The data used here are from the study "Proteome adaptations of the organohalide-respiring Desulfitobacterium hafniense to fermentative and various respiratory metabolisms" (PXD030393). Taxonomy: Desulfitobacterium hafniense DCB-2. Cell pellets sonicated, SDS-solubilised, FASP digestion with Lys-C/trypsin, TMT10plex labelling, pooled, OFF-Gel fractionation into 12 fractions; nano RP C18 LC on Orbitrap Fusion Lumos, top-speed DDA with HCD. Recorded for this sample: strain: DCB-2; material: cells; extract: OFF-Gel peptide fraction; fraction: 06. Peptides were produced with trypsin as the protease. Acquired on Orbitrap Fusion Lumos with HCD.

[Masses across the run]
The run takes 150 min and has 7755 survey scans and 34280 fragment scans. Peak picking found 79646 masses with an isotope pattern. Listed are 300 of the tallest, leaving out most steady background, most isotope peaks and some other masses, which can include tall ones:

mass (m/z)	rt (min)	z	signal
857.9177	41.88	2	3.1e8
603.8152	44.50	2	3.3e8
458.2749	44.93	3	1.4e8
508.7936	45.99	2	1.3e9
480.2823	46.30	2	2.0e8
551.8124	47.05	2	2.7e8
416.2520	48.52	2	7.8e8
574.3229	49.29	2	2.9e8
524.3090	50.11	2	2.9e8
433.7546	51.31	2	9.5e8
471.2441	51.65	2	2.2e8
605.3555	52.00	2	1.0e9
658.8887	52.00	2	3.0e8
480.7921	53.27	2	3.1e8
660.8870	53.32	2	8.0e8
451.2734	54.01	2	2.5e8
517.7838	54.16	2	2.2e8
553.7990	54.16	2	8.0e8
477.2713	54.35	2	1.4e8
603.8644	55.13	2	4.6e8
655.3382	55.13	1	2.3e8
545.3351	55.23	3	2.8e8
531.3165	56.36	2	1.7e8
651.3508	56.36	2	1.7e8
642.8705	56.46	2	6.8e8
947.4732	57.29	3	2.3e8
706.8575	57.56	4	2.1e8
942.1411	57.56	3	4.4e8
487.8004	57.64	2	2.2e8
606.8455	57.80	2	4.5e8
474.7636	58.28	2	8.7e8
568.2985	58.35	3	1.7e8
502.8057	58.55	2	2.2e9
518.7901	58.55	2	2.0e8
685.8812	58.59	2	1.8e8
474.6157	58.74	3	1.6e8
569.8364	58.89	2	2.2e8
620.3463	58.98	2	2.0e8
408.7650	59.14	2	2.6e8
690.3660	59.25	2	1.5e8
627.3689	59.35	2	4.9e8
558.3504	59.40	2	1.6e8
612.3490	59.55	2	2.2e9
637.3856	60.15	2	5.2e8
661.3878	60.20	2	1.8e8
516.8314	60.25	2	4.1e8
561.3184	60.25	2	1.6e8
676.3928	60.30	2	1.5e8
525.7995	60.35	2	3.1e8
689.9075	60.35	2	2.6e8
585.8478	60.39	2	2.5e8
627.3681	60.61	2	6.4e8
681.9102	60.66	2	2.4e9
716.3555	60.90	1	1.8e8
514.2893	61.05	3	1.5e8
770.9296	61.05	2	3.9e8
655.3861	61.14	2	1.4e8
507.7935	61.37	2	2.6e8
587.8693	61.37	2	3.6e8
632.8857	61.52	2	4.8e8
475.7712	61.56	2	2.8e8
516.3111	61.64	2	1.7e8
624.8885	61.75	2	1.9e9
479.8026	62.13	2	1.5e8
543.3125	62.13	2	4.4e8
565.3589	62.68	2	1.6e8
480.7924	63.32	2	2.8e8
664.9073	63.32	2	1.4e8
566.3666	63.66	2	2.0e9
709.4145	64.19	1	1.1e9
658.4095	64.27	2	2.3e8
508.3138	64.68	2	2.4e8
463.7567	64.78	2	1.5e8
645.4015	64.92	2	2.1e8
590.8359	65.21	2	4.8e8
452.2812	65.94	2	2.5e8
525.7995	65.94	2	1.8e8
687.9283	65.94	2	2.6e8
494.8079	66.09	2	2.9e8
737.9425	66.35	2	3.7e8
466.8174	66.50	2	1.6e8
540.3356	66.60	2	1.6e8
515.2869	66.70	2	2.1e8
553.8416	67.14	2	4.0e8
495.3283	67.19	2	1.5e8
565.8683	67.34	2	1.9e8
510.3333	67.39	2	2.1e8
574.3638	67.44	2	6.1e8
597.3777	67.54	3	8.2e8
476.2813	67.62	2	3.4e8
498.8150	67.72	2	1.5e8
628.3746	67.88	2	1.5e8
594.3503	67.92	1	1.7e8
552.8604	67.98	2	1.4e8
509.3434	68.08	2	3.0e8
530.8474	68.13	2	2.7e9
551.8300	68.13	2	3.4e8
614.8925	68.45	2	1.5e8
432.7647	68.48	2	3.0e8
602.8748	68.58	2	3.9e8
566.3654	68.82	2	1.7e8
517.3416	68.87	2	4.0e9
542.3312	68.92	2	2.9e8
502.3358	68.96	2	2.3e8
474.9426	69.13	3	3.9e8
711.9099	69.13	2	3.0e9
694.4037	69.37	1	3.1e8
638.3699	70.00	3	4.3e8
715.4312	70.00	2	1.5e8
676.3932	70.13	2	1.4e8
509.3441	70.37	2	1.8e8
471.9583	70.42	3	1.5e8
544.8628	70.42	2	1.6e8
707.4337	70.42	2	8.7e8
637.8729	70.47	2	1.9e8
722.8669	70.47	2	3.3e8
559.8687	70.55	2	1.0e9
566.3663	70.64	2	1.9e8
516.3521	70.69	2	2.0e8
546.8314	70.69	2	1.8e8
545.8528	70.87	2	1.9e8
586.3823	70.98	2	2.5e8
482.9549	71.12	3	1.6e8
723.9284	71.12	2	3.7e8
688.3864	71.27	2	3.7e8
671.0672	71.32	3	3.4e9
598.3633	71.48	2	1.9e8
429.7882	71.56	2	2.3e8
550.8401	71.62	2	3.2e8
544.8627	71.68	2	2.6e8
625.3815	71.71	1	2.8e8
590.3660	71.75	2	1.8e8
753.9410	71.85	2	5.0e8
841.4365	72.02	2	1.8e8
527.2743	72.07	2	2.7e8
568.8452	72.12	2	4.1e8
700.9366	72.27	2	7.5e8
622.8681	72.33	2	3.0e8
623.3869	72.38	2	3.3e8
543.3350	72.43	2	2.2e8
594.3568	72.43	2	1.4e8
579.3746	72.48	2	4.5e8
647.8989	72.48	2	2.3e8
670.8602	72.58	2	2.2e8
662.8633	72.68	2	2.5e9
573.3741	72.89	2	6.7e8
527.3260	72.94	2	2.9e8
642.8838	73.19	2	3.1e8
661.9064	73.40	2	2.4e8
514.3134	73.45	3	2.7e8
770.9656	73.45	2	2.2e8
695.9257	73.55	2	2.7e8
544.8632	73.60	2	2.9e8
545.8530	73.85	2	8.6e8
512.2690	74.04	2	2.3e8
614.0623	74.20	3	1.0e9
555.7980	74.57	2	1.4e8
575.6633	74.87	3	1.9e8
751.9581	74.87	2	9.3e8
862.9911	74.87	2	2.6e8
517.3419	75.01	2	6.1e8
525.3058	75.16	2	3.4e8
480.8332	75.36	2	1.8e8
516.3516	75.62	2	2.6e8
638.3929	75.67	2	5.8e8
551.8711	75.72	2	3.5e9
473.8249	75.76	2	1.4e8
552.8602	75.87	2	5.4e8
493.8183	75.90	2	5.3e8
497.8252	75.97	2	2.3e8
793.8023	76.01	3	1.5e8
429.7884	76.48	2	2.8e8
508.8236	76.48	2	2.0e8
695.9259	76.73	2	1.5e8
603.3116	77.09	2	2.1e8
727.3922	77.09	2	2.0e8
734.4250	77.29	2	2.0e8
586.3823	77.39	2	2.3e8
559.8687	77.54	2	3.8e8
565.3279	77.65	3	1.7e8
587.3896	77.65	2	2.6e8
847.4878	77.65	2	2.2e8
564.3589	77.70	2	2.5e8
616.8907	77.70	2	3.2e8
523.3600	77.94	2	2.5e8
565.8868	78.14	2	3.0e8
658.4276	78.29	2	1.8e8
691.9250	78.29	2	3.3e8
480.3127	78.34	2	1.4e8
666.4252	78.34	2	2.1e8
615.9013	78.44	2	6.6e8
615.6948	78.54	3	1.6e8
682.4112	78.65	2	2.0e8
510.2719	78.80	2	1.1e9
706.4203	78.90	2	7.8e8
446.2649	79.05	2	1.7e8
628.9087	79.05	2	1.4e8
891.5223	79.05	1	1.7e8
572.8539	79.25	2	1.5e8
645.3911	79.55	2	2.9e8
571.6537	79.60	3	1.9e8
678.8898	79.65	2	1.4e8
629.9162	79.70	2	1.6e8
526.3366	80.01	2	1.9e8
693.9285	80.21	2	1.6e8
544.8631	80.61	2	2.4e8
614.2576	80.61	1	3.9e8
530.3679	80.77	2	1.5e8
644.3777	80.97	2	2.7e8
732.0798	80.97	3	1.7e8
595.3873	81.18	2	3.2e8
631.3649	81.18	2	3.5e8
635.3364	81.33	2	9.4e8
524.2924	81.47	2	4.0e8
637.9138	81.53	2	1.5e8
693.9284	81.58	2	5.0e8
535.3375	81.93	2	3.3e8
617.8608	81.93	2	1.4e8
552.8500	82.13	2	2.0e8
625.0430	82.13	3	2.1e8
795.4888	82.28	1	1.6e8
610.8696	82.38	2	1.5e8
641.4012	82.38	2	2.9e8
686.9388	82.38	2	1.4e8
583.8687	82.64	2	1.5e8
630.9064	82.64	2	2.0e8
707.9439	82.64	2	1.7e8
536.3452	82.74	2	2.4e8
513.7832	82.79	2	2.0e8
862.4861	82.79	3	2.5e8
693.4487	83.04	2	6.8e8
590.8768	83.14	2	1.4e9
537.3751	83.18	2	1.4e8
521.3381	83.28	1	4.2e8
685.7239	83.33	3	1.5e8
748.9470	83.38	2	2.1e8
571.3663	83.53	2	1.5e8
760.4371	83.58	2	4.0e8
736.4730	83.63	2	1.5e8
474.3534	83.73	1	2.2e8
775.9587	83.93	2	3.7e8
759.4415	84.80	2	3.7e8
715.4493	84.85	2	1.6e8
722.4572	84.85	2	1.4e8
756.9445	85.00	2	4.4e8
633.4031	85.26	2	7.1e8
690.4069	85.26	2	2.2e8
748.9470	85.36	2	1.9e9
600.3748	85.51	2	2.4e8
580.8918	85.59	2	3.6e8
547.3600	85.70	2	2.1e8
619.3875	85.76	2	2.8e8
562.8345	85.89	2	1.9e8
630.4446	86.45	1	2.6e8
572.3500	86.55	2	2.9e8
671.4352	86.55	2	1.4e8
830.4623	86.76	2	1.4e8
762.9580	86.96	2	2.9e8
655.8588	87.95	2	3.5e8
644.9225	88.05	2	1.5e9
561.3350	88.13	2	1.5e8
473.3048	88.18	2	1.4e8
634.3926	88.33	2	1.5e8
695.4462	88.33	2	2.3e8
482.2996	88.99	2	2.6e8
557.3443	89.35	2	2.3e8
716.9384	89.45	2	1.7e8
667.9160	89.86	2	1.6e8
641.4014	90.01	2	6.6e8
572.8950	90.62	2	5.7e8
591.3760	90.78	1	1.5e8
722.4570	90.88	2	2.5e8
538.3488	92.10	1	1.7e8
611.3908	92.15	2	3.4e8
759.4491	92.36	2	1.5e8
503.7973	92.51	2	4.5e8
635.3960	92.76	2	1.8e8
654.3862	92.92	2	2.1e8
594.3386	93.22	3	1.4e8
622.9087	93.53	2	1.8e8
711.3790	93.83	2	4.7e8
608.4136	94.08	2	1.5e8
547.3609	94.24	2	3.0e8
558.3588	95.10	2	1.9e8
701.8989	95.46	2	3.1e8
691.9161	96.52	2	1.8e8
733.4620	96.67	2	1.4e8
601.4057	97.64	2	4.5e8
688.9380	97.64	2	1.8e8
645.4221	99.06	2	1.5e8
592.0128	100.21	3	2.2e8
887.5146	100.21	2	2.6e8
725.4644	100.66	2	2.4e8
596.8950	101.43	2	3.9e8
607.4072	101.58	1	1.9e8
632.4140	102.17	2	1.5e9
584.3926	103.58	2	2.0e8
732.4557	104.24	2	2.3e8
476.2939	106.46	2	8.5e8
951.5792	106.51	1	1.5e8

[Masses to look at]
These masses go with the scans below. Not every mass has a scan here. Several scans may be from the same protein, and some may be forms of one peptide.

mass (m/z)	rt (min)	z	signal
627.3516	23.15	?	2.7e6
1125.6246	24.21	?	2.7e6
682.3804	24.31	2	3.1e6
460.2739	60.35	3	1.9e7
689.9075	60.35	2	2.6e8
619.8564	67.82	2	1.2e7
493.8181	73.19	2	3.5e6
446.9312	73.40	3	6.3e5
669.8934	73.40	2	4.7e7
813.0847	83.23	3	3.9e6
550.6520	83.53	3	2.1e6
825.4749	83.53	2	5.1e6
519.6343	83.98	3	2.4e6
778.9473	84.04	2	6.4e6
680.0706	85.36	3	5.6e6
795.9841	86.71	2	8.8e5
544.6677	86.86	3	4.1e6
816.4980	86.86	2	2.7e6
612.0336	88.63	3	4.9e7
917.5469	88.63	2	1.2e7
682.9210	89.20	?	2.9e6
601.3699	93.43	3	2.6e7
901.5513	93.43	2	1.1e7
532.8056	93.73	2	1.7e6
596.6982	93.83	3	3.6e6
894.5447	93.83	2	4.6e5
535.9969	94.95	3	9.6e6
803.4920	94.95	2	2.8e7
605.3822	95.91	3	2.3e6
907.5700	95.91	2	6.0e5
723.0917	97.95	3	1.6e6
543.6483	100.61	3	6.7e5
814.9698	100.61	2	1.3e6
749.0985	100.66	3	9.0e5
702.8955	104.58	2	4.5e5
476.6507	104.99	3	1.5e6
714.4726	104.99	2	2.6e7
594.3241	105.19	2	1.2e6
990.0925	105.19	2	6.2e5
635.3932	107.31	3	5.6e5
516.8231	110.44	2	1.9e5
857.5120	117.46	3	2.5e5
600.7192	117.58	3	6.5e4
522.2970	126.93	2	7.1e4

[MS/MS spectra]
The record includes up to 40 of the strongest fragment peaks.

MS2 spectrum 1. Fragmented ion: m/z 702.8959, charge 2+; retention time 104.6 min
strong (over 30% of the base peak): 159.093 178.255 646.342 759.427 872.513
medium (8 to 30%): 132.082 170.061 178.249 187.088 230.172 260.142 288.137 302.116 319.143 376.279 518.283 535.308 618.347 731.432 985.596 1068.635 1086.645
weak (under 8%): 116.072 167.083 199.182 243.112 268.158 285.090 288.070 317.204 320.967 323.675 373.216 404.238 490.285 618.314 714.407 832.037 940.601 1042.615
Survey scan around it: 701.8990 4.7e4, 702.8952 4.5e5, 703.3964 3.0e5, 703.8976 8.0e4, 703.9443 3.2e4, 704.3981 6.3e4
Match: (tmt)-SSNQILLTWN
Confidence: 99%
Explained peaks: 319.143 is y(2), 317.204 is b(1), 404.238 is b(2), 518.283 is b(3), 646.342 is b(4), 759.427 is b(5), 872.513 is b(6), 985.596 is b(7), 1086.645 is b(8), 302.116 is y(2)-NH3, 1068.635 is b(8)-H2O, 490.285 is a(3), 618.347 is a(4), 731.432 is a(5), 243.112 is int(NQ), 260.142 is int(TW-CO), 288.137 is int(TW), 159.093 is immonium W, 230.172 is tag ion

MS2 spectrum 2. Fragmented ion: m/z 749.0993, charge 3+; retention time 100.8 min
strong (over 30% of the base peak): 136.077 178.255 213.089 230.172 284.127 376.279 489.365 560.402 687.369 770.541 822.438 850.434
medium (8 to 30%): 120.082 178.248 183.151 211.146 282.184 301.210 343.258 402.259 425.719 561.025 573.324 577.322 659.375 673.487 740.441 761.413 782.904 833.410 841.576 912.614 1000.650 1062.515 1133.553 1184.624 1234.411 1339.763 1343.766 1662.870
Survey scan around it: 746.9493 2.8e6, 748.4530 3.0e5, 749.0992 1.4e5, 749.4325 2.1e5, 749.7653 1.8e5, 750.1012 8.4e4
Match: (tmt)-ATGNNYPDALSAAPLALK(tmt)
Confidence: 99%
Explained peaks: 376.279 is y(1), 489.365 is y(2), 560.402 is y(3), 673.487 is y(4), 770.541 is y(5), 841.576 is y(6), 912.614 is y(7), 301.210 is b(1), 402.259 is b(2), 573.324 is b(4), 687.369 is b(5), 850.434 is b(6), 1062.515 is b(8), 1133.553 is b(9), 833.410 is b(6)-NH3, 659.375 is a(5), 822.438 is a(6), 183.151 is int(PL-CO), 211.146 is int(PL), 213.089 is int(PD), 282.184 is int(APL), 284.127 is int(PDA), 136.077 is immonium Y, 230.172 is tag ion

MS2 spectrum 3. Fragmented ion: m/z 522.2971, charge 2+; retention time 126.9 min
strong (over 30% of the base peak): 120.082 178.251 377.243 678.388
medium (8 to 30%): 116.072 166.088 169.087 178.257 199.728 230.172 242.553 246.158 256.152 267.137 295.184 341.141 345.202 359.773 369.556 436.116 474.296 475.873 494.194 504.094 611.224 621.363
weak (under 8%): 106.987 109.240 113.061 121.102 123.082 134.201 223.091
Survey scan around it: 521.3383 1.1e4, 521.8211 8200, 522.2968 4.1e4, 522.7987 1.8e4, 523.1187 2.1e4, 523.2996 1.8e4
Match: (tmt)-FPFGVTF
Confidence: 99%
Explained peaks: 166.088 is y(1), 267.137 is y(2), 377.243 is b(1), 474.296 is b(2), 621.363 is b(3), 678.388 is b(4), 120.082 is immonium F, 230.172 is tag ion

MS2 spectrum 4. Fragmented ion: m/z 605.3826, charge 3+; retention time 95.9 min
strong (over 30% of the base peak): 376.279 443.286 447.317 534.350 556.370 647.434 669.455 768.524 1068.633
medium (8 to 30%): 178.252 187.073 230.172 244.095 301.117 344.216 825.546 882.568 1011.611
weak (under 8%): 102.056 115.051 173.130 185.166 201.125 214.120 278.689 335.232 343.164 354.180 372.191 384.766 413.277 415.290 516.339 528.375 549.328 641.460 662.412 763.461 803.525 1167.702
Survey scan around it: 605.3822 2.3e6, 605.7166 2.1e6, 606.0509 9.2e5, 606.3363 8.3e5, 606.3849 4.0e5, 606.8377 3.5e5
Match: (tmt)-NVIIVGGEGVISAK(tmt)
Confidence: 99%
Explained peaks: 376.279 is y(1), 447.317 is y(2), 534.350 is y(3), 647.434 is y(4), 803.525 is y(6), 344.216 is b(1), 443.286 is b(2), 556.370 is b(3), 669.455 is b(4), 768.524 is b(5), 825.546 is b(6), 882.568 is b(7), 1011.611 is b(8), 1068.633 is b(9), 1167.702 is b(10), 516.339 is y(3)-H2O, 415.290 is a(2), 528.375 is a(3), 641.460 is a(4), 115.051 is int(GG), 173.130 is int(IS-CO), 187.073 is int(GE), 201.125 is int(IS), 214.120 is int(VGG), 244.095 is int(GGE), 301.117 is int(GGEG), 343.164 is int(VGGE), 102.056 is immonium E, 230.172 is tag ion

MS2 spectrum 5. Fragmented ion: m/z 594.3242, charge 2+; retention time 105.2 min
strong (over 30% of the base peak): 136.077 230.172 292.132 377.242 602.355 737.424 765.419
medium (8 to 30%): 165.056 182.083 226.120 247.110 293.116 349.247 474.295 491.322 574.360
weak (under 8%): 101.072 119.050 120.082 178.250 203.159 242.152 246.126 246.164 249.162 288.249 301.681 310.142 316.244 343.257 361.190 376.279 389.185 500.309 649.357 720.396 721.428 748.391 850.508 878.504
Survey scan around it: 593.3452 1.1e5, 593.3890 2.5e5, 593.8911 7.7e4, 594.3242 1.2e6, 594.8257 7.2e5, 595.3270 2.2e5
Match: (tmt)-FPQYLQY
Confidence: 99%
Explained peaks: 182.083 is y(1), 310.142 is y(2), 377.242 is b(1), 474.295 is b(2), 602.355 is b(3), 765.419 is b(4), 878.504 is b(5), 292.132 is y(2)-H2O, 293.116 is y(2)-NH3, 748.391 is b(4)-NH3, 349.247 is a(1), 574.360 is a(3), 737.424 is a(4), 850.508 is a(5), 226.120 is int(PQ), 242.152 is int(LQ), 389.185 is int(PQY), 101.072 is immonium Q, 120.082 is immonium F, 136.077 is immonium Y, 230.172 is tag ion

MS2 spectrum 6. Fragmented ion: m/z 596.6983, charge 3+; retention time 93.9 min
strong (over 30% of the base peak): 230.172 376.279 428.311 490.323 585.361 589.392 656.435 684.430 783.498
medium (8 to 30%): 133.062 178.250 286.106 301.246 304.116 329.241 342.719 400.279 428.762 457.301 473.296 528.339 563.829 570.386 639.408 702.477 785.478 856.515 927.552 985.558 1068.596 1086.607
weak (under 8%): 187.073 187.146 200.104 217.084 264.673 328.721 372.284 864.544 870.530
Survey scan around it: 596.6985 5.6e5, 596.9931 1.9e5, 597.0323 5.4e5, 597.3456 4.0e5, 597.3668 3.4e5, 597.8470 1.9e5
Match: (tmt)-GLQGVVSDTLVNK(tmt)
Confidence: 99%
Explained peaks: 376.279 is y(1), 490.323 is y(2), 589.392 is y(3), 702.477 is y(4), 400.279 is b(2), 528.339 is b(3), 585.361 is b(4), 684.430 is b(5), 783.498 is b(6), 870.530 is b(7), 985.558 is b(8), 1086.607 is b(9), 473.296 is y(2)-NH3, 1068.596 is b(9)-H2O, 372.284 is a(2), 656.435 is a(5), 217.084 is int(DT), 286.106 is int(SDT-H2O), 304.116 is int(SDT), 230.172 is tag ion

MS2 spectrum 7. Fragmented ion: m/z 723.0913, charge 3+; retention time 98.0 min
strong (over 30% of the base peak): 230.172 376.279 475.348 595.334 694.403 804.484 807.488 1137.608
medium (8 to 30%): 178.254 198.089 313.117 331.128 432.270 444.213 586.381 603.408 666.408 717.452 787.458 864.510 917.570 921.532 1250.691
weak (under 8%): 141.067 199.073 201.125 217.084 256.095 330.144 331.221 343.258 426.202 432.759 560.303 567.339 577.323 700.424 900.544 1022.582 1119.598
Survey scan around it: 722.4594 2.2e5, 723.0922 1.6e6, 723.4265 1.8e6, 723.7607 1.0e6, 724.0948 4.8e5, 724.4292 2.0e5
Match: (tmt)-TTYVLGGTDLISNQVK(tmt)
Confidence: 99%
Explained peaks: 376.279 is y(1), 475.348 is y(2), 603.408 is y(3), 717.452 is y(4), 804.484 is y(5), 917.570 is y(6), 331.221 is b(1), 432.270 is b(2), 595.334 is b(3), 694.403 is b(4), 807.488 is b(5), 864.510 is b(6), 921.532 is b(7), 1022.582 is b(8), 1137.608 is b(9), 1250.691 is b(10), 586.381 is y(3)-NH3, 700.424 is y(4)-NH3, 787.458 is y(5)-NH3, 900.544 is y(6)-NH3, 577.323 is b(3)-H2O, 1119.598 is b(9)-H2O, 567.339 is a(3), 666.408 is a(4), 199.073 is int(TD-H2O), 201.125 is int(IS), 217.084 is int(TD), 330.144 is int(SNQ), 331.128 is int(GGTD), 230.172 is tag ion

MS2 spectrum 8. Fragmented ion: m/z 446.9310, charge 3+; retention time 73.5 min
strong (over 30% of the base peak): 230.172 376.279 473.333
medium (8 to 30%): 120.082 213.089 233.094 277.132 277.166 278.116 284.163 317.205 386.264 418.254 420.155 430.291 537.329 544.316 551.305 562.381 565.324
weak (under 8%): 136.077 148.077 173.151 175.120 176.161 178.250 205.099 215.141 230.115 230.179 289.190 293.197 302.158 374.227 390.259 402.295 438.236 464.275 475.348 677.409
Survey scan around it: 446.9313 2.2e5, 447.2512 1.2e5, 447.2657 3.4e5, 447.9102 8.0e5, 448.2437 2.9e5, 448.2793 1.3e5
Match: (tmt)-STFPDSVK(tmt)
Confidence: 99%
Explained peaks: 376.279 is y(1), 475.348 is y(2), 562.381 is y(3), 677.409 is y(4), 317.205 is b(1), 418.254 is b(2), 565.324 is b(3), 390.259 is a(2), 537.329 is a(3), 120.082 is immonium F, 230.172 is tag ion

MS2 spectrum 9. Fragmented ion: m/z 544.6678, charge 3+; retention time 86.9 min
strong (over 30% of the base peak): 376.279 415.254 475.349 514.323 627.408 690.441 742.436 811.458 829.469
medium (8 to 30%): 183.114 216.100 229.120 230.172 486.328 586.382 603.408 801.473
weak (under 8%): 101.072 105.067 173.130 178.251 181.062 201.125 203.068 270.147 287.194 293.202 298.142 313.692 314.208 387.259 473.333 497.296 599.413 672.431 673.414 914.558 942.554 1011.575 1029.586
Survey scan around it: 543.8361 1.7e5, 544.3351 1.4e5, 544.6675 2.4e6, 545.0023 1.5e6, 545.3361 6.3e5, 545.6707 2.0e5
Match: (tmt)-GQVIDSLSQVK(tmt)
Confidence: 99%
Explained peaks: 376.279 is y(1), 475.349 is y(2), 603.408 is y(3), 690.441 is y(4), 287.194 is b(1), 415.254 is b(2), 514.323 is b(3), 627.408 is b(4), 742.436 is b(5), 829.469 is b(6), 942.554 is b(7), 1029.586 is b(8), 586.382 is y(3)-NH3, 672.431 is y(4)-H2O, 673.414 is y(4)-NH3, 497.296 is b(3)-NH3, 811.458 is b(6)-H2O, 1011.575 is b(8)-H2O, 387.259 is a(2), 486.328 is a(3), 599.413 is a(4), 801.473 is a(6), 914.558 is a(7), 173.130 is int(SL-CO), 183.114 is int(SL-H2O), 201.125 is int(SL), 203.068 is int(DS), 216.100 is int(SQ), 229.120 is int(ID), 101.072 is immonium Q, 230.172 is tag ion

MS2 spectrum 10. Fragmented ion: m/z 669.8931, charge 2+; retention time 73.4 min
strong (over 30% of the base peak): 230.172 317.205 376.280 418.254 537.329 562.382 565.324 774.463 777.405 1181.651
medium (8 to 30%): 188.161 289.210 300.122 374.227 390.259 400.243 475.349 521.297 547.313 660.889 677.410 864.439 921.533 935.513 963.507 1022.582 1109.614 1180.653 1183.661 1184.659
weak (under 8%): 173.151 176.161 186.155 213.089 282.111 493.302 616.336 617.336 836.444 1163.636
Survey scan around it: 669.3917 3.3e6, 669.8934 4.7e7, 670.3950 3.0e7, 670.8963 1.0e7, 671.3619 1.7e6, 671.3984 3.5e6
Same neutral mass as scan 8, at another charge and at about the same time. The peaks in common include that scan's b(1), b(2), b(3), y(1), y(2), y(3) and y(4).
Match: (tmt)-STFPDSVK(tmt)
Confidence: 99%
Explained peaks: 376.280 is y(1), 475.349 is y(2), 562.382 is y(3), 677.410 is y(4), 774.463 is y(5), 921.533 is y(6), 1022.582 is y(7), 317.205 is b(1), 418.254 is b(2), 565.324 is b(3), 777.405 is b(5), 864.439 is b(6), 963.507 is b(7), 400.243 is b(2)-H2O, 547.313 is b(3)-H2O, 289.210 is a(1), 390.259 is a(2), 537.329 is a(3), 836.444 is a(6), 935.513 is a(7), 660.889 is prec-H2O 2+, 213.089 is int(PD), 282.111 is int(PDS-H2O), 300.122 is int(PDS), 230.172 is tag ion

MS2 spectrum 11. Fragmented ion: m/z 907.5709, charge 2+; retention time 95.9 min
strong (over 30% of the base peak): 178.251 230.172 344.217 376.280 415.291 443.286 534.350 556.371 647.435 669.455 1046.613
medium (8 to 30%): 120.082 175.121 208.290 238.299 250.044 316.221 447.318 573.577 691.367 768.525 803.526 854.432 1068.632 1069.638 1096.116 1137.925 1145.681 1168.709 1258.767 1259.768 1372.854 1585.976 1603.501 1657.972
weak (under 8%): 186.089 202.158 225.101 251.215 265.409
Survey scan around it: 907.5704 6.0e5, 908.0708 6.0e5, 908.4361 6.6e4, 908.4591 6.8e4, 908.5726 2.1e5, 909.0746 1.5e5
Same neutral mass as scan 4, at another charge and at about the same time. The peaks in common include that scan's b(4), b(5), b(9), y(1), y(2), y(3), y(4) and y(6).
Match: (tmt)-NVIIVGGEGVISAK(tmt)
Confidence: 99%
Explained peaks: 376.280 is y(1), 447.318 is y(2), 534.350 is y(3), 647.435 is y(4), 803.526 is y(6), 1046.613 is y(9), 1145.681 is y(10), 1258.767 is y(11), 344.217 is b(1), 443.286 is b(2), 556.371 is b(3), 669.455 is b(4), 768.525 is b(5), 1068.632 is b(9), 316.221 is a(1), 415.291 is a(2), 230.172 is tag ion, 1069.638 is b(9) iso1, 1259.768 is y(11) iso1

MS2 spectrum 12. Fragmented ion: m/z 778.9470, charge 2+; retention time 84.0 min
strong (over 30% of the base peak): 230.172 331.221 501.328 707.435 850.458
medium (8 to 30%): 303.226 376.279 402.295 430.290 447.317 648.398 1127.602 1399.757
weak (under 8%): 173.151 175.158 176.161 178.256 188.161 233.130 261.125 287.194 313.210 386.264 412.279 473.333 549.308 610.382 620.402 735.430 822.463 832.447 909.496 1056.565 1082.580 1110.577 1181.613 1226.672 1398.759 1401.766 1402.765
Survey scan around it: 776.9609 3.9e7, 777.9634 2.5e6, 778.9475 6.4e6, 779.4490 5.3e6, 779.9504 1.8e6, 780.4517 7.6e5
Match: (tmt)-TVAFSDPYAK(tmt)
Confidence: 99%
Explained peaks: 376.279 is y(1), 447.317 is y(2), 610.382 is y(3), 707.435 is y(4), 822.463 is y(5), 909.496 is y(6), 1056.565 is y(7), 1127.602 is y(8), 1226.672 is y(9), 331.221 is b(1), 430.290 is b(2), 501.328 is b(3), 648.398 is b(4), 735.430 is b(5), 850.458 is b(6), 1110.577 is b(8), 1181.613 is b(9), 412.279 is b(2)-H2O, 832.447 is b(6)-H2O, 303.226 is a(1), 402.295 is a(2), 473.333 is a(3), 620.402 is a(4), 1082.580 is a(8), 233.130 is int(PY-CO), 261.125 is int(PY), 230.172 is tag ion

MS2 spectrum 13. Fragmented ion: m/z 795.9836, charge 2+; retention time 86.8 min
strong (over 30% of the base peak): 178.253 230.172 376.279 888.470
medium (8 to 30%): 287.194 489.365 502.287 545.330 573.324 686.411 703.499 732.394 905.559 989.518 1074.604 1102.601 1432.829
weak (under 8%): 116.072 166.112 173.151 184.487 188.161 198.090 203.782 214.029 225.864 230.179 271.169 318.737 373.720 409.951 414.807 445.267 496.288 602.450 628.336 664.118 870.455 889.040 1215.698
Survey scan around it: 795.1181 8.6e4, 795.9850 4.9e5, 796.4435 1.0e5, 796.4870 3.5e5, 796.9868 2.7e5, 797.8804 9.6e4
Match: (tmt)-GGTGAISDTLLK(tmt)
Confidence: 99%
Explained peaks: 376.279 is y(1), 489.365 is y(2), 602.450 is y(3), 703.499 is y(4), 905.559 is y(6), 287.194 is b(1), 445.267 is b(3), 502.287 is b(4), 573.324 is b(5), 686.411 is b(6), 888.470 is b(8), 989.518 is b(9), 1102.601 is b(10), 1215.698 is b(11), 870.455 is b(8)-H2O, 545.330 is a(5), 1074.604 is a(10), 230.172 is tag ion

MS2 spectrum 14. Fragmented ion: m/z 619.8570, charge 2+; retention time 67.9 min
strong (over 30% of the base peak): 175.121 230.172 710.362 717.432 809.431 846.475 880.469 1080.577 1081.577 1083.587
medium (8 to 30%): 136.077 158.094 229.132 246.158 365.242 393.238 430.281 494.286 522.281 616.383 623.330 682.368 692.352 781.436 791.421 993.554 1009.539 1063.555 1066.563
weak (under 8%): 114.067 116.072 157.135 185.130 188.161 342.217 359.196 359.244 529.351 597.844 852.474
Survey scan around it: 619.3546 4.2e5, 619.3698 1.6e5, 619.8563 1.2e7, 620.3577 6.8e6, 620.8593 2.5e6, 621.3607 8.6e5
Match: (tmt)-YETSVAIAR
Confidence: 99%
Explained peaks: 175.121 is y(1), 246.158 is y(2), 359.244 is y(3), 430.281 is y(4), 529.351 is y(5), 616.383 is y(6), 717.432 is y(7), 846.475 is y(8), 393.238 is b(1), 522.281 is b(2), 623.330 is b(3), 710.362 is b(4), 809.431 is b(5), 880.469 is b(6), 993.554 is b(7), 158.094 is y(1)-NH3, 229.132 is y(2)-NH3, 342.217 is y(3)-NH3, 692.352 is b(4)-H2O, 791.421 is b(5)-H2O, 365.242 is a(1), 494.286 is a(2), 682.368 is a(4), 781.436 is a(5), 852.474 is a(6), 157.135 is int(AI-CO), 185.130 is int(AI), 359.196 is int(TSVA), 136.077 is immonium Y, 230.172 is tag ion

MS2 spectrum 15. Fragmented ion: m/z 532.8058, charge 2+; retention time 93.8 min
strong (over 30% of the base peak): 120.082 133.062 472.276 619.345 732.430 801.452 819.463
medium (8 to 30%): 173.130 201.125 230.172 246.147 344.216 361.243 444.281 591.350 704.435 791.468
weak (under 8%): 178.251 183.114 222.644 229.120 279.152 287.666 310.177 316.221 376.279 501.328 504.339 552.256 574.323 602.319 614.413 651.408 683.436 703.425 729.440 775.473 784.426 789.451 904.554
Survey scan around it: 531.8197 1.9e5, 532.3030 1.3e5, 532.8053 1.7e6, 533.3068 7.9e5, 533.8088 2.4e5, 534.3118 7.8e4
Match: (tmt)-NQFLSLN
Confidence: 99%
Explained peaks: 133.062 is y(1), 246.147 is y(2), 344.216 is b(1), 472.276 is b(2), 619.345 is b(3), 732.430 is b(4), 819.463 is b(5), 229.120 is y(2)-NH3, 602.319 is b(3)-NH3, 801.452 is b(5)-H2O, 316.221 is a(1), 444.281 is a(2), 591.350 is a(3), 704.435 is a(4), 791.468 is a(5), 173.130 is int(LS-CO), 183.114 is int(LS-H2O), 201.125 is int(LS), 120.082 is immonium F, 230.172 is tag ion

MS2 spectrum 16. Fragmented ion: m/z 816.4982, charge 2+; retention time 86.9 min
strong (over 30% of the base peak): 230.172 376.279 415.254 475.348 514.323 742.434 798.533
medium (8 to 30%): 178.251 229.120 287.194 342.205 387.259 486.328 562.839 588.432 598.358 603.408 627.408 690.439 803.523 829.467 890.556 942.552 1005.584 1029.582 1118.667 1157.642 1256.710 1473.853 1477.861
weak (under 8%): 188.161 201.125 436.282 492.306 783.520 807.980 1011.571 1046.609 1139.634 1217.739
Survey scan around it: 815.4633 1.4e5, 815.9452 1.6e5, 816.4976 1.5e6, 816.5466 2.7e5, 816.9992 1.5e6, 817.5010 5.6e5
Same neutral mass as scan 9, in a different charge state and at about the same time. Recurring here: scan 9's b(5), b(6), b(7), b(8), y(1), y(2), y(3) and y(4).
Match: (tmt)-GQVIDSLSQVK(tmt)
Confidence: 99%
Explained peaks: 376.279 is y(1), 475.348 is y(2), 603.408 is y(3), 690.439 is y(4), 803.523 is y(5), 890.556 is y(6), 1005.584 is y(7), 1118.667 is y(8), 1217.739 is y(9), 287.194 is b(1), 415.254 is b(2), 514.323 is b(3), 627.408 is b(4), 742.434 is b(5), 829.467 is b(6), 942.552 is b(7), 1029.582 is b(8), 1157.642 is b(9), 1256.710 is b(10), 1011.571 is b(8)-H2O, 1139.634 is b(9)-H2O, 387.259 is a(2), 486.328 is a(3), 807.980 is prec-NH3 2+, 201.125 is int(SL), 229.120 is int(ID), 230.172 is tag ion

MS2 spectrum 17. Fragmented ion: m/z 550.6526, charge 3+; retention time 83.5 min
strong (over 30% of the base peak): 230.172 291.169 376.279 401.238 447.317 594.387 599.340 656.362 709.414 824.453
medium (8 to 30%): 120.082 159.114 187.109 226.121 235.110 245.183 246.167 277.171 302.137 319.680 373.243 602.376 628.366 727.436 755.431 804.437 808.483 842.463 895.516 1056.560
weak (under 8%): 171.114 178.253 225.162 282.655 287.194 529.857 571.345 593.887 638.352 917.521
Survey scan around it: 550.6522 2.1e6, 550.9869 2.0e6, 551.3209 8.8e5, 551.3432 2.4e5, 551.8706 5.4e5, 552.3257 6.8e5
Match: (tmt)-GNPTGVSVDFAK(tmt)
Confidence: 99%
Explained peaks: 376.279 is y(1), 447.317 is y(2), 594.387 is y(3), 709.414 is y(4), 808.483 is y(5), 895.516 is y(6), 287.194 is b(1), 401.238 is b(2), 599.340 is b(4), 656.362 is b(5), 755.431 is b(6), 842.463 is b(7), 1056.560 is b(9), 638.352 is b(5)-H2O, 824.453 is b(7)-H2O, 373.243 is a(2), 571.345 is a(4), 628.366 is a(5), 727.436 is a(6), 159.114 is int(VS-CO), 187.109 is int(VS), 302.137 is int(SVD), 120.082 is immonium F, 230.172 is tag ion

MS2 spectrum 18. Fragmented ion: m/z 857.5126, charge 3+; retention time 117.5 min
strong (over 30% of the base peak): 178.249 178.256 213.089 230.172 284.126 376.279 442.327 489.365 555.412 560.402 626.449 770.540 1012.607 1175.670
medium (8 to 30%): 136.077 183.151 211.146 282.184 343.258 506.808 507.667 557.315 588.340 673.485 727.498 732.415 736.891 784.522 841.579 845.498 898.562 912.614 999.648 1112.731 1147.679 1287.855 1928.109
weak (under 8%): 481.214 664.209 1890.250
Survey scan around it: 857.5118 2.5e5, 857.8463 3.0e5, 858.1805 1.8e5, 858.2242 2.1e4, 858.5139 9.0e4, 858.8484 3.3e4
Relative to scan 2, the neutral mass is about 325.24 Da heavier. Recurring here: that scan's y(1), y(2), y(3), y(4), y(5), y(6) and y(7). Shifted by that mass: scan 2's b(1) to 626.449 (b(4) here), b(2) to 727.498 (b(5) here), b(4) to 898.562 (b(7) here), b(5) to 1012.607 (b(8) here), b(6) to 1175.670 (b(9) here).
Match: (tmt)-IVLATGNNYPDALSAAPLALK(tmt)
Confidence: 99%
Explained peaks: 376.279 is y(1), 489.365 is y(2), 560.402 is y(3), 673.485 is y(4), 770.540 is y(5), 841.579 is y(6), 912.614 is y(7), 999.648 is y(8), 1112.731 is y(9), 343.258 is b(1), 442.327 is b(2), 555.412 is b(3), 626.449 is b(4), 727.498 is b(5), 784.522 is b(6), 898.562 is b(7), 1012.607 is b(8), 1175.670 is b(9), 1147.679 is a(9), 183.151 is int(PL-CO), 211.146 is int(PL), 213.089 is int(PD), 282.184 is int(APL), 284.126 is int(PDA), 136.077 is immonium Y, 230.172 is tag ion

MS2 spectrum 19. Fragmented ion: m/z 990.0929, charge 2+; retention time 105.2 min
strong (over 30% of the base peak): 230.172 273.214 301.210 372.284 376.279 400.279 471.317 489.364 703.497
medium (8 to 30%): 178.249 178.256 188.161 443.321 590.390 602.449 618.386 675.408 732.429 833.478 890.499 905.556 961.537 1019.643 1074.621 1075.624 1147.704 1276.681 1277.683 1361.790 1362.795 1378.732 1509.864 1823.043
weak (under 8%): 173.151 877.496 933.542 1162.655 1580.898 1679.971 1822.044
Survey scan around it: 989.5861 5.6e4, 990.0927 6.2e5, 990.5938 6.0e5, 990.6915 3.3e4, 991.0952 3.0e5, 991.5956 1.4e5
Against scan 13, this peptide measures about 388.22 Da heavier. The peaks in common include that scan's y(1), y(2), y(3), y(4) and y(6). Shifted by that mass: scan 13's b(1) to 675.408 (b(5) here), b(3) to 833.478 (b(7) here), b(4) to 890.499 (b(8) here), b(5) to 961.537 (b(9) here), b(6) to 1074.621 (b(10) here).
Match: (tmt)-AVAFGGTGAISDTLLK(tmt)
Confidence: 99%
Explained peaks: 376.279 is y(1), 489.364 is y(2), 602.449 is y(3), 703.497 is y(4), 905.556 is y(6), 1361.790 is y(12), 301.210 is b(1), 400.279 is b(2), 471.317 is b(3), 618.386 is b(4), 675.408 is b(5), 732.429 is b(6), 833.478 is b(7), 890.499 is b(8), 961.537 is b(9), 1074.621 is b(10), 1276.681 is b(12), 273.214 is a(1), 372.284 is a(2), 443.321 is a(3), 590.390 is a(4), 933.542 is a(9), 230.172 is tag ion, 1075.624 is b(10) iso1

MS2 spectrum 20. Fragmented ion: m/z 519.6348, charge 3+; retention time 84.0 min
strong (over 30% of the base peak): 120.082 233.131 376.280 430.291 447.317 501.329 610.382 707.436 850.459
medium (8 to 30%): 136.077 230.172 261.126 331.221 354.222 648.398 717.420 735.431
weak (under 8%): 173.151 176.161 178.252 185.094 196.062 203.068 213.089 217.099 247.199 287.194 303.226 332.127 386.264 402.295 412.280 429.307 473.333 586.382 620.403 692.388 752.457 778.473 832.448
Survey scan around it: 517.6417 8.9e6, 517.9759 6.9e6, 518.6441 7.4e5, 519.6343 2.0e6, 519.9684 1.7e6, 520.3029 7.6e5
Same neutral mass as scan 12, in a different charge state and at about the same time. Recurring here: that scan's b(3), b(4), b(5), b(6), y(1), y(2), y(3) and y(4).
Match: (tmt)-TVAFSDPYAK(tmt)
Confidence: 99%
Explained peaks: 376.280 is y(1), 447.317 is y(2), 610.382 is y(3), 707.436 is y(4), 354.222 is y(4) 2+, 331.221 is b(1), 430.291 is b(2), 501.329 is b(3), 648.398 is b(4), 735.431 is b(5), 850.459 is b(6), 429.307 is y(2)-H2O, 412.280 is b(2)-H2O, 717.420 is b(5)-H2O, 832.448 is b(6)-H2O, 303.226 is a(1), 402.295 is a(2), 473.333 is a(3), 620.403 is a(4), 185.094 is int(DP-CO), 203.068 is int(SD), 213.089 is int(DP), 233.131 is int(PY-CO), 261.126 is int(PY), 120.082 is immonium F, 136.077 is immonium Y, 230.172 is tag ion

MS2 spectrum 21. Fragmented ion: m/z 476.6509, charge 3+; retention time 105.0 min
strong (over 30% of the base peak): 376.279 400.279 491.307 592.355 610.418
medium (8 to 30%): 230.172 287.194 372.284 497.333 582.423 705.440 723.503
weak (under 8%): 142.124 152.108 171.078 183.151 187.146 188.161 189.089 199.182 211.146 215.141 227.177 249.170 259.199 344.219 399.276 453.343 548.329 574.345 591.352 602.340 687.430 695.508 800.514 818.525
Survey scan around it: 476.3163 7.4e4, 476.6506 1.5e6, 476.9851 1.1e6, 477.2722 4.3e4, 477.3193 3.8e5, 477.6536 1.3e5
Match: (tmt)-GIPILLTDK(tmt)
Confidence: 99%
Explained peaks: 376.279 is y(1), 491.307 is y(2), 592.355 is y(3), 705.440 is y(4), 818.525 is y(5), 287.194 is b(1), 400.279 is b(2), 497.333 is b(3), 610.418 is b(4), 723.503 is b(5), 574.345 is y(3)-H2O, 687.430 is y(4)-H2O, 344.219 is y(4)-H2O 2+, 800.514 is y(5)-H2O, 259.199 is a(1), 372.284 is a(2), 582.423 is a(4), 695.508 is a(5), 183.151 is int(IP-CO), 187.146 is int(LT-CO), 199.182 is int(IL-CO), 211.146 is int(IP), 215.141 is int(LT), 227.177 is int(IL), 230.172 is tag ion

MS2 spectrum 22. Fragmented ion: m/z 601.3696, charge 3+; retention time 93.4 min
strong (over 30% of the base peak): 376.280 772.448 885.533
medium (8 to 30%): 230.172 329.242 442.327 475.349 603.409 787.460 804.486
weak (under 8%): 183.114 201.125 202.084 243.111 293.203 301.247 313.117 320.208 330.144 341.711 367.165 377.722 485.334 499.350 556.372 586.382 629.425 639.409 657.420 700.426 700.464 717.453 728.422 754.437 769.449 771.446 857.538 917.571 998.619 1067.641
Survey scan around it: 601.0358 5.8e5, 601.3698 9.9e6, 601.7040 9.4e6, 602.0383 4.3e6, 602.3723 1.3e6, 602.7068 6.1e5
Relative to scan 7, the neutral mass is about 365.17 Da lighter. The peaks in common include scan 7's y(1), y(2), y(3), y(4), y(5) and y(6). Shifted by that mass: that scan's b(4) to 329.242 (b(1) here), b(5) to 442.327 (b(2) here), b(6) to 499.350 (b(3) here), b(7) to 556.372 (b(4) here), b(8) to 657.420 (b(5) here).
Match: (tmt)-VLGGTDLISNQVK(tmt)
Confidence: 99%
Explained peaks: 376.280 is y(1), 475.349 is y(2), 603.409 is y(3), 717.453 is y(4), 804.486 is y(5), 917.571 is y(6), 329.242 is b(1), 442.327 is b(2), 499.350 is b(3), 556.372 is b(4), 657.420 is b(5), 772.448 is b(6), 885.533 is b(7), 998.619 is b(8), 586.382 is y(3)-NH3, 700.426 is y(4)-NH3, 787.460 is y(5)-NH3, 639.409 is b(5)-H2O, 754.437 is b(6)-H2O, 1067.641 is b(9)-H2O, 301.247 is a(1), 629.425 is a(5), 857.538 is a(7), 183.114 is int(IS-H2O), 201.125 is int(IS), 202.084 is int(SN), 243.111 is int(NQ), 330.144 is int(SNQ), 230.172 is tag ion

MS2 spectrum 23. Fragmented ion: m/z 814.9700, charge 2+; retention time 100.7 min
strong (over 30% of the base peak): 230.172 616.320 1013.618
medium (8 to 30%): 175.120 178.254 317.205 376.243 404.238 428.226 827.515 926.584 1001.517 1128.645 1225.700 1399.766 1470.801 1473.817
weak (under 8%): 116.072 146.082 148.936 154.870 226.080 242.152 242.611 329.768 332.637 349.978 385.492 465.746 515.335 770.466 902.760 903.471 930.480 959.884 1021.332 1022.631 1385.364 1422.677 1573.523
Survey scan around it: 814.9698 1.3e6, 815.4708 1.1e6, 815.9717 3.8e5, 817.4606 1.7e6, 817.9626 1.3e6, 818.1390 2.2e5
Match: (tmt)-SSPN(deam)SVAGALAGVLR
Confidence: 99%
Explained peaks: 175.120 is y(1), 515.335 is y(5), 827.515 is y(9), 926.584 is y(10), 1013.618 is y(11), 1128.645 is y(12), 1225.700 is y(13), 317.205 is b(1), 404.238 is b(2), 616.320 is b(4), 930.480 is b(8), 1001.517 is b(9), 376.243 is a(2), 242.152 is int(GAL), 230.172 is tag ion

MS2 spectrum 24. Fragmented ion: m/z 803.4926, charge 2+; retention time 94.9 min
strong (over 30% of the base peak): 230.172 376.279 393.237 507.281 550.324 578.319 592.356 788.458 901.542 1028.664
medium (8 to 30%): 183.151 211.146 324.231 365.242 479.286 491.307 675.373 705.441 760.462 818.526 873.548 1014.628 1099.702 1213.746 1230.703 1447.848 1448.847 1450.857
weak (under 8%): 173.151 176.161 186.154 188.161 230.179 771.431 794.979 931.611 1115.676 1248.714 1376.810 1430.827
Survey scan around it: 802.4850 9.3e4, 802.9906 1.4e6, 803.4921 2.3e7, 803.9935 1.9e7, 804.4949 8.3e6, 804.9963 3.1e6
Match: (tmt)-YNAPILLTDK(tmt)
Confidence: 99%
Explained peaks: 376.279 is y(1), 491.307 is y(2), 592.356 is y(3), 705.441 is y(4), 818.526 is y(5), 931.611 is y(6), 1028.664 is y(7), 1099.702 is y(8), 1213.746 is y(9), 393.237 is b(1), 507.281 is b(2), 578.319 is b(3), 675.373 is b(4), 788.458 is b(5), 901.542 is b(6), 1014.628 is b(7), 1115.676 is b(8), 1230.703 is b(9), 771.431 is b(5)-NH3, 365.242 is a(1), 479.286 is a(2), 550.324 is a(3), 760.462 is a(5), 873.548 is a(6), 794.979 is prec-NH3 2+, 183.151 is int(PI-CO), 211.146 is int(PI), 324.231 is int(PIL), 230.172 is tag ion

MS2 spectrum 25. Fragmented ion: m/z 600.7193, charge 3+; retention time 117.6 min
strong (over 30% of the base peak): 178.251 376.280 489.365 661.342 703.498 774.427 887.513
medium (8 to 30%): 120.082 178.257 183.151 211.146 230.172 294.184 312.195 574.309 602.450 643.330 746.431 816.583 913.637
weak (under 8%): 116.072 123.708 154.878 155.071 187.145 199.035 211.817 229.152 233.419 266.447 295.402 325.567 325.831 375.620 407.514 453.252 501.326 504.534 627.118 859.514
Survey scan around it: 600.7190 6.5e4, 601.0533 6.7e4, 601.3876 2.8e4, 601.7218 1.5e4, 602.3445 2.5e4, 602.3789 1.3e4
Match: (tmt)-SQESILPLTLLK(tmt)
Confidence: 99%
Explained peaks: 376.280 is y(1), 489.365 is y(2), 602.450 is y(3), 703.498 is y(4), 816.583 is y(5), 913.637 is y(6), 574.309 is b(3), 661.342 is b(4), 774.427 is b(5), 887.513 is b(6), 643.330 is b(4)-H2O, 746.431 is a(5), 859.514 is a(6), 183.151 is int(LP-CO), 211.146 is int(LP), 294.184 is int(PLT-H2O), 312.195 is int(PLT), 230.172 is tag ion

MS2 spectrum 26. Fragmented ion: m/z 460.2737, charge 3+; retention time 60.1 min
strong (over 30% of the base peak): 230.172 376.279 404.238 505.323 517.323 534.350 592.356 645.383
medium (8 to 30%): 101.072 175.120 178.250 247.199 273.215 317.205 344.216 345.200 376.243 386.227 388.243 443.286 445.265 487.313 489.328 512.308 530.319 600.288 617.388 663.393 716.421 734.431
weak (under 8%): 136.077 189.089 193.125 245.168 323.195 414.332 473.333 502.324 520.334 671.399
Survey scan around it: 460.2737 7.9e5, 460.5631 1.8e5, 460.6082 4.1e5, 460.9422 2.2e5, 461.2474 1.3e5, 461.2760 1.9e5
Match: (tmt)-SSLQAASEK(tmt)
Confidence: 99%
Explained peaks: 376.279 is y(1), 505.323 is y(2), 592.356 is y(3), 663.393 is y(4), 734.431 is y(5), 317.205 is b(1), 404.238 is b(2), 517.323 is b(3), 645.383 is b(4), 716.421 is b(5), 487.313 is y(2)-H2O, 323.195 is y(4)-H2O 2+, 386.227 is b(2)-H2O, 376.243 is a(2), 489.328 is a(3), 617.388 is a(4), 101.072 is immonium Q, 230.172 is tag ion

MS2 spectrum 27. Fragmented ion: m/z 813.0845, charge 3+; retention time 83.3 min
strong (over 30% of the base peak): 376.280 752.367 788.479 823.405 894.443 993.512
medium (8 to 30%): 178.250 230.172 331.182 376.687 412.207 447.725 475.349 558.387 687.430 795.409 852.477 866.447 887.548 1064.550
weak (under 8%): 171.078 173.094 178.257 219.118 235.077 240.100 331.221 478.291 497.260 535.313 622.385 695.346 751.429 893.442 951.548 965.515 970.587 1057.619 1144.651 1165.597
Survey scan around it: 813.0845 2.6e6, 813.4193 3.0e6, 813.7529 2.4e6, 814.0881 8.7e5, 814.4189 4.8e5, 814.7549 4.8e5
Match: (tmt)-TFGC(cam)GAAVATSSM(ox)VTEM(ox)VK(tmt)
Confidence: 99%
Explained peaks: 376.280 is y(1), 475.349 is y(2), 622.385 is y(3), 751.429 is y(4), 852.477 is y(5), 951.548 is y(6), 331.221 is b(1), 478.291 is b(2), 535.313 is b(3), 695.346 is b(4), 752.367 is b(5), 823.405 is b(6), 894.443 is b(7), 993.512 is b(8), 1064.550 is b(9), 1165.597 is b(10), 558.387 is y(3)-CH4SO, 687.430 is y(4)-CH4SO, 788.479 is y(5)-CH4SO, 887.548 is y(6)-CH4SO, 795.409 is a(6), 866.447 is a(7), 965.515 is a(8), 173.094 is int(AT), 235.077 is int(SM(ox)), 230.172 is tag ion

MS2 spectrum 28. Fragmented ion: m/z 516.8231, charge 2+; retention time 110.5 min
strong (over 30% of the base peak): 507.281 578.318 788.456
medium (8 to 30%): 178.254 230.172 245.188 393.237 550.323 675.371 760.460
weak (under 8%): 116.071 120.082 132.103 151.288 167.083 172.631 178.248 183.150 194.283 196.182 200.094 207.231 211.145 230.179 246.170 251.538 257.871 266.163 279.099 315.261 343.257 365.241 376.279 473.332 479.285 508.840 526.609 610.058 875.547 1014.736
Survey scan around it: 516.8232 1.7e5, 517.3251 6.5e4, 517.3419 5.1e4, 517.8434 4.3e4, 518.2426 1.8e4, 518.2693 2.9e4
Compared with scan 24, the neutral mass is about 573.34 Da lighter. The peaks in common include scan 24's b(1), b(2), b(3), b(4) and b(5). Moved by the same mass: scan 24's y(4) to 132.103 (y(1) here), y(5) to 245.188 (y(2) here).
Match: (tmt)-YNAPILL
Confidence: 99%
Explained peaks: 132.103 is y(1), 245.188 is y(2), 393.237 is b(1), 507.281 is b(2), 578.318 is b(3), 675.371 is b(4), 788.456 is b(5), 365.241 is a(1), 479.285 is a(2), 550.323 is a(3), 760.460 is a(5), 183.150 is int(PI-CO), 211.145 is int(PI), 230.172 is tag ion

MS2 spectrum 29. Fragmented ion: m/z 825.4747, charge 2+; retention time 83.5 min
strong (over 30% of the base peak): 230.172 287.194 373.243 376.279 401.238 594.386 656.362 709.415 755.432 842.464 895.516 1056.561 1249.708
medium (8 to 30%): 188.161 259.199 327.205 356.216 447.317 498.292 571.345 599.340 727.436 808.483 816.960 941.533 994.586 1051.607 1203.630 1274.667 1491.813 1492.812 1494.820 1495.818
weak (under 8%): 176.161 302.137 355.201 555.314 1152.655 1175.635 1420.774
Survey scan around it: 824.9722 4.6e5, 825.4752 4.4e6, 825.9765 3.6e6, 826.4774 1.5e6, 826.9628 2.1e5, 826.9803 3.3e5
Same neutral mass as scan 17, at another charge and at about the same time. Recurring here: that scan's b(7), b(9), y(1), y(2), y(3), y(4), y(5) and y(6).
Match: (tmt)-GNPTGVSVDFAK(tmt)
Confidence: 99%
Explained peaks: 376.279 is y(1), 447.317 is y(2), 594.386 is y(3), 709.415 is y(4), 808.483 is y(5), 895.516 is y(6), 994.586 is y(7), 1051.607 is y(8), 1152.655 is y(9), 1249.708 is y(10), 287.194 is b(1), 401.238 is b(2), 498.292 is b(3), 599.340 is b(4), 656.362 is b(5), 755.432 is b(6), 842.464 is b(7), 941.533 is b(8), 1056.561 is b(9), 1203.630 is b(10), 1274.667 is b(11), 259.199 is a(1), 373.243 is a(2), 571.345 is a(4), 727.436 is a(6), 1175.635 is a(10), 816.960 is prec-NH3 2+, 302.137 is int(SVD), 355.201 is int(PTGV), 230.172 is tag ion

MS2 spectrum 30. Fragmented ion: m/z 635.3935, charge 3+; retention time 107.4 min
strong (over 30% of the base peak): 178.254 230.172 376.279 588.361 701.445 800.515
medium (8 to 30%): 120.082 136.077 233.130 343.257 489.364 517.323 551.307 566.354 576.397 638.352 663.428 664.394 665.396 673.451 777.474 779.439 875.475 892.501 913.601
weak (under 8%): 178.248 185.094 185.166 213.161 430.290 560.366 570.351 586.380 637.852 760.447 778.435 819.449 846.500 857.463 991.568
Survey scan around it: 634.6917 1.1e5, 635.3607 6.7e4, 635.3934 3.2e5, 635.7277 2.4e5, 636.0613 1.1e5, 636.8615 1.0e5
Match: (tmt)-LSSAIVLVDNSSLK(tmt)
Confidence: 99%
Explained peaks: 376.279 is y(1), 489.364 is y(2), 576.397 is y(3), 663.428 is y(4), 777.474 is y(5), 892.501 is y(6), 991.568 is y(7), 343.257 is b(1), 430.290 is b(2), 517.323 is b(3), 588.361 is b(4), 701.445 is b(5), 800.515 is b(6), 913.601 is b(7), 760.447 is y(5)-NH3, 875.475 is y(6)-NH3, 570.351 is b(4)-H2O, 560.366 is a(4), 673.451 is a(5), 185.166 is int(IV-CO), 213.161 is int(IV), 230.172 is tag ion

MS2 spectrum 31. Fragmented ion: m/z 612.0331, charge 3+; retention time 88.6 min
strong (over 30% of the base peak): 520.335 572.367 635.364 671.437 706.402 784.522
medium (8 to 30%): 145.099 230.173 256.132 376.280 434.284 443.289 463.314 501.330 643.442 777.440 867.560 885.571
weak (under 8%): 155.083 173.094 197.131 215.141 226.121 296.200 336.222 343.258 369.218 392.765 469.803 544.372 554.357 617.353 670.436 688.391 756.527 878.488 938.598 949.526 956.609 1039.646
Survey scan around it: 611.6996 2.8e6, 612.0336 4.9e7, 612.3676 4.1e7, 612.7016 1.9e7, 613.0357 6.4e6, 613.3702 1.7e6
Match: (tmt)-LGTAVITATAADGSK(tmt)
Confidence: 99%
Explained peaks: 376.280 is y(1), 463.314 is y(2), 520.335 is y(3), 635.364 is y(4), 706.402 is y(5), 777.440 is y(6), 878.488 is y(7), 949.526 is y(8), 343.258 is b(1), 501.330 is b(3), 572.367 is b(4), 671.437 is b(5), 784.522 is b(6), 885.571 is b(7), 956.609 is b(8), 617.353 is y(4)-H2O, 688.391 is y(5)-H2O, 554.357 is b(4)-H2O, 867.560 is b(7)-H2O, 938.598 is b(8)-H2O, 1039.646 is b(9)-H2O, 544.372 is a(4), 643.442 is a(5), 756.527 is a(6), 145.099 is int(TA-CO), 155.083 is int(TA-H2O), 173.094 is int(TA), 197.131 is int(IT-H2O), 215.141 is int(IT), 230.173 is tag ion

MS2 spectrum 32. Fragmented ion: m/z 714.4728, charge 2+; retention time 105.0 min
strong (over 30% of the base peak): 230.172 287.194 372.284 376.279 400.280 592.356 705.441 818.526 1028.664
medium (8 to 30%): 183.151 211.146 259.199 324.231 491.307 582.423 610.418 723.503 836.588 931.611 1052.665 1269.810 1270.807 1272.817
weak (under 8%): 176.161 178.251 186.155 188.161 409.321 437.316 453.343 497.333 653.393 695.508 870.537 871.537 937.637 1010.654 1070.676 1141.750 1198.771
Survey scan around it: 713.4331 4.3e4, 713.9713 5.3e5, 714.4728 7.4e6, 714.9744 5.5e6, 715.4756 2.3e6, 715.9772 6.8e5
Same neutral mass as scan 21, in a different charge state and at about the same time. The peaks in common include that scan's b(3), b(4), b(5), y(1), y(2), y(3), y(4) and y(5).
Match: (tmt)-GIPILLTDK(tmt)
Confidence: 99%
Explained peaks: 376.279 is y(1), 491.307 is y(2), 592.356 is y(3), 705.441 is y(4), 818.526 is y(5), 931.611 is y(6), 1028.664 is y(7), 1141.750 is y(8), 287.194 is b(1), 400.280 is b(2), 497.333 is b(3), 610.418 is b(4), 723.503 is b(5), 836.588 is b(6), 937.637 is b(7), 1052.665 is b(8), 1010.654 is y(7)-H2O, 259.199 is a(1), 372.284 is a(2), 582.423 is a(4), 695.508 is a(5), 183.151 is int(IP-CO), 211.146 is int(IP), 324.231 is int(IPI), 437.316 is int(IPIL), 653.393 is int(PILLTD), 230.172 is tag ion

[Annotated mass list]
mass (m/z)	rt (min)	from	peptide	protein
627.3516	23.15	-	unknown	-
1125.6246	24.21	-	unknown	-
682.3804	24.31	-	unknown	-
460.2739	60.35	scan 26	(tmt)-SSLQAASEK(tmt)	Putative cell wall binding repeat 2-containing protein (B8FWI5)
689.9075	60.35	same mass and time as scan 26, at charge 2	(tmt)-SSLQAASEK(tmt)	Putative cell wall binding repeat 2-containing protein (B8FWI5)
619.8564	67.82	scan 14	(tmt)-YETSVAIAR	Ig domain protein group 2 domain protein (B8FWI0)
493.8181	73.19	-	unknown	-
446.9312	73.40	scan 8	(tmt)-STFPDSVK(tmt)	Ig domain protein group 2 domain protein (B8FWI0)
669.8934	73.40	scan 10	(tmt)-STFPDSVK(tmt)	Ig domain protein group 2 domain protein (B8FWI0)
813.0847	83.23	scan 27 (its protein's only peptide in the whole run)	(tmt)-TFGC(cam)GAAVATSSM(ox)VTEM(ox)VK(tmt)	FeS cluster assembly scaffold protein NifU (B8FQR0) (rests on one peptide)
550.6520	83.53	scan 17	(tmt)-GNPTGVSVDFAK(tmt)	Extracellular solute-binding protein family 3 (B8FRQ2)
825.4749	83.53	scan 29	(tmt)-GNPTGVSVDFAK(tmt)	Extracellular solute-binding protein family 3 (B8FRQ2)
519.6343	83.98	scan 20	(tmt)-TVAFSDPYAK(tmt)	Extracellular solute-binding protein family 3 (B8FRQ2)
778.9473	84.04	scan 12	(tmt)-TVAFSDPYAK(tmt)	Extracellular solute-binding protein family 3 (B8FRQ2)
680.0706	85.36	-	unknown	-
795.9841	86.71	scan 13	(tmt)-GGTGAISDTLLK(tmt)	Putative cell wall binding repeat 2-containing protein (B8FWI5)
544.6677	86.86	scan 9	(tmt)-GQVIDSLSQVK(tmt)	Uncharacterized protein (B8FWG6)
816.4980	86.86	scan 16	(tmt)-GQVIDSLSQVK(tmt)	Uncharacterized protein (B8FWG6)
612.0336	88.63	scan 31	(tmt)-LGTAVITATAADGSK(tmt)	Ig domain protein group 2 domain protein (B8FWI0)
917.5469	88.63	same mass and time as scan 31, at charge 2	(tmt)-LGTAVITATAADGSK(tmt)	Ig domain protein group 2 domain protein (B8FWI0)
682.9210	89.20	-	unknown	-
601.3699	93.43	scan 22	(tmt)-VLGGTDLISNQVK(tmt)	Ig domain protein group 2 domain protein (B8FWI0)
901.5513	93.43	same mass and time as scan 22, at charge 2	(tmt)-VLGGTDLISNQVK(tmt)	Ig domain protein group 2 domain protein (B8FWI0)
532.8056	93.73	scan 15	(tmt)-NQFLSLN	Putative cell wall binding repeat 2-containing protein (B8FWI5)
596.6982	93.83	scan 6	(tmt)-GLQGVVSDTLVNK(tmt)	Ig domain protein group 2 domain protein (B8FWI0)
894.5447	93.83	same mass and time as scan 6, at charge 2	(tmt)-GLQGVVSDTLVNK(tmt)	Ig domain protein group 2 domain protein (B8FWI0)
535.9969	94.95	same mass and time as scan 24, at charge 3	(tmt)-YNAPILLTDK(tmt)	Ig domain protein group 2 domain protein (B8FWI0)
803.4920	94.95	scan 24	(tmt)-YNAPILLTDK(tmt)	Ig domain protein group 2 domain protein (B8FWI0)
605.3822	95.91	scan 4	(tmt)-NVIIVGGEGVISAK(tmt)	Putative cell wall binding repeat 2-containing protein (B8FWI5)
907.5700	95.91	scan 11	(tmt)-NVIIVGGEGVISAK(tmt)	Putative cell wall binding repeat 2-containing protein (B8FWI5)
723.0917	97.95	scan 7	(tmt)-TTYVLGGTDLISNQVK(tmt)	Ig domain protein group 2 domain protein (B8FWI0)
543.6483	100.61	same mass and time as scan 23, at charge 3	(tmt)-SSPN(deam)SVAGALAGVLR	Stage V sporulation protein S (B8G063)
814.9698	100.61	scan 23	(tmt)-SSPN(deam)SVAGALAGVLR	Stage V sporulation protein S (B8G063)
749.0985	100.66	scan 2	(tmt)-ATGNNYPDALSAAPLALK(tmt)	Ig domain protein group 2 domain protein (B8FWI0)
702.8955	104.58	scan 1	(tmt)-SSNQILLTWN	Putative cell wall binding repeat 2-containing protein (B8FWI5)
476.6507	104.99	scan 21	(tmt)-GIPILLTDK(tmt)	Ig domain protein group 2 domain protein (B8FWI0)
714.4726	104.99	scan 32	(tmt)-GIPILLTDK(tmt)	Ig domain protein group 2 domain protein (B8FWI0)
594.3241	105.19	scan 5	(tmt)-FPQYLQY	CSN1S2 of Bos taurus, a contaminant
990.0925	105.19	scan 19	(tmt)-AVAFGGTGAISDTLLK(tmt)	Putative cell wall binding repeat 2-containing protein (B8FWI5)
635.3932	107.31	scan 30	(tmt)-LSSAIVLVDNSSLK(tmt)	Ig domain protein group 2 domain protein (B8FWI0)
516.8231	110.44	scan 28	(tmt)-YNAPILL	Ig domain protein group 2 domain protein (B8FWI0)
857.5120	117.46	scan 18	(tmt)-IVLATGNNYPDALSAAPLALK(tmt)	Ig domain protein group 2 domain protein (B8FWI0)
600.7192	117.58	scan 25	(tmt)-SQESILPLTLLK(tmt)	Transcriptional regulator, LysR family (B8FUZ3)
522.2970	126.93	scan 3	(tmt)-FPFGVTF	Transcriptional regulator, LysR family (B8FUZ3)

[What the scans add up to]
- Scans 1, 4, 11, 13, 15, 19 and 26: 6 peptides of Putative cell wall binding repeat 2-containing protein (Dhaf_4482, B8FWI5). These scans cover residues 195-201, 204-217, 380-388, 400-415 and 626-635 of its 795 residues.
- Scans 2, 6, 7, 8, 10, 14, 18, 21, 22, 24, 28, 30, 31 and 32: 12 peptides of Ig domain protein group 2 domain protein (Dhaf_4476, B8FWI0). These scans cover residues 166-180, 304-334, 385-393, 424-440, 450-465, 520-533 and 554-566 of its 570 residues.
- Scans 3 and 25: 2 peptides of Transcriptional regulator, LysR family (Dhaf_0573, B8FUZ3). These scans cover residues 164-170 and 272-283 of its 303 residues.
- Scans 12, 17, 20 and 29: 2 peptides of Extracellular solute-binding protein family 3 (Dhaf_3796, B8FRQ2). These scans cover residues 63-74 and 119-128 of its 281 residues.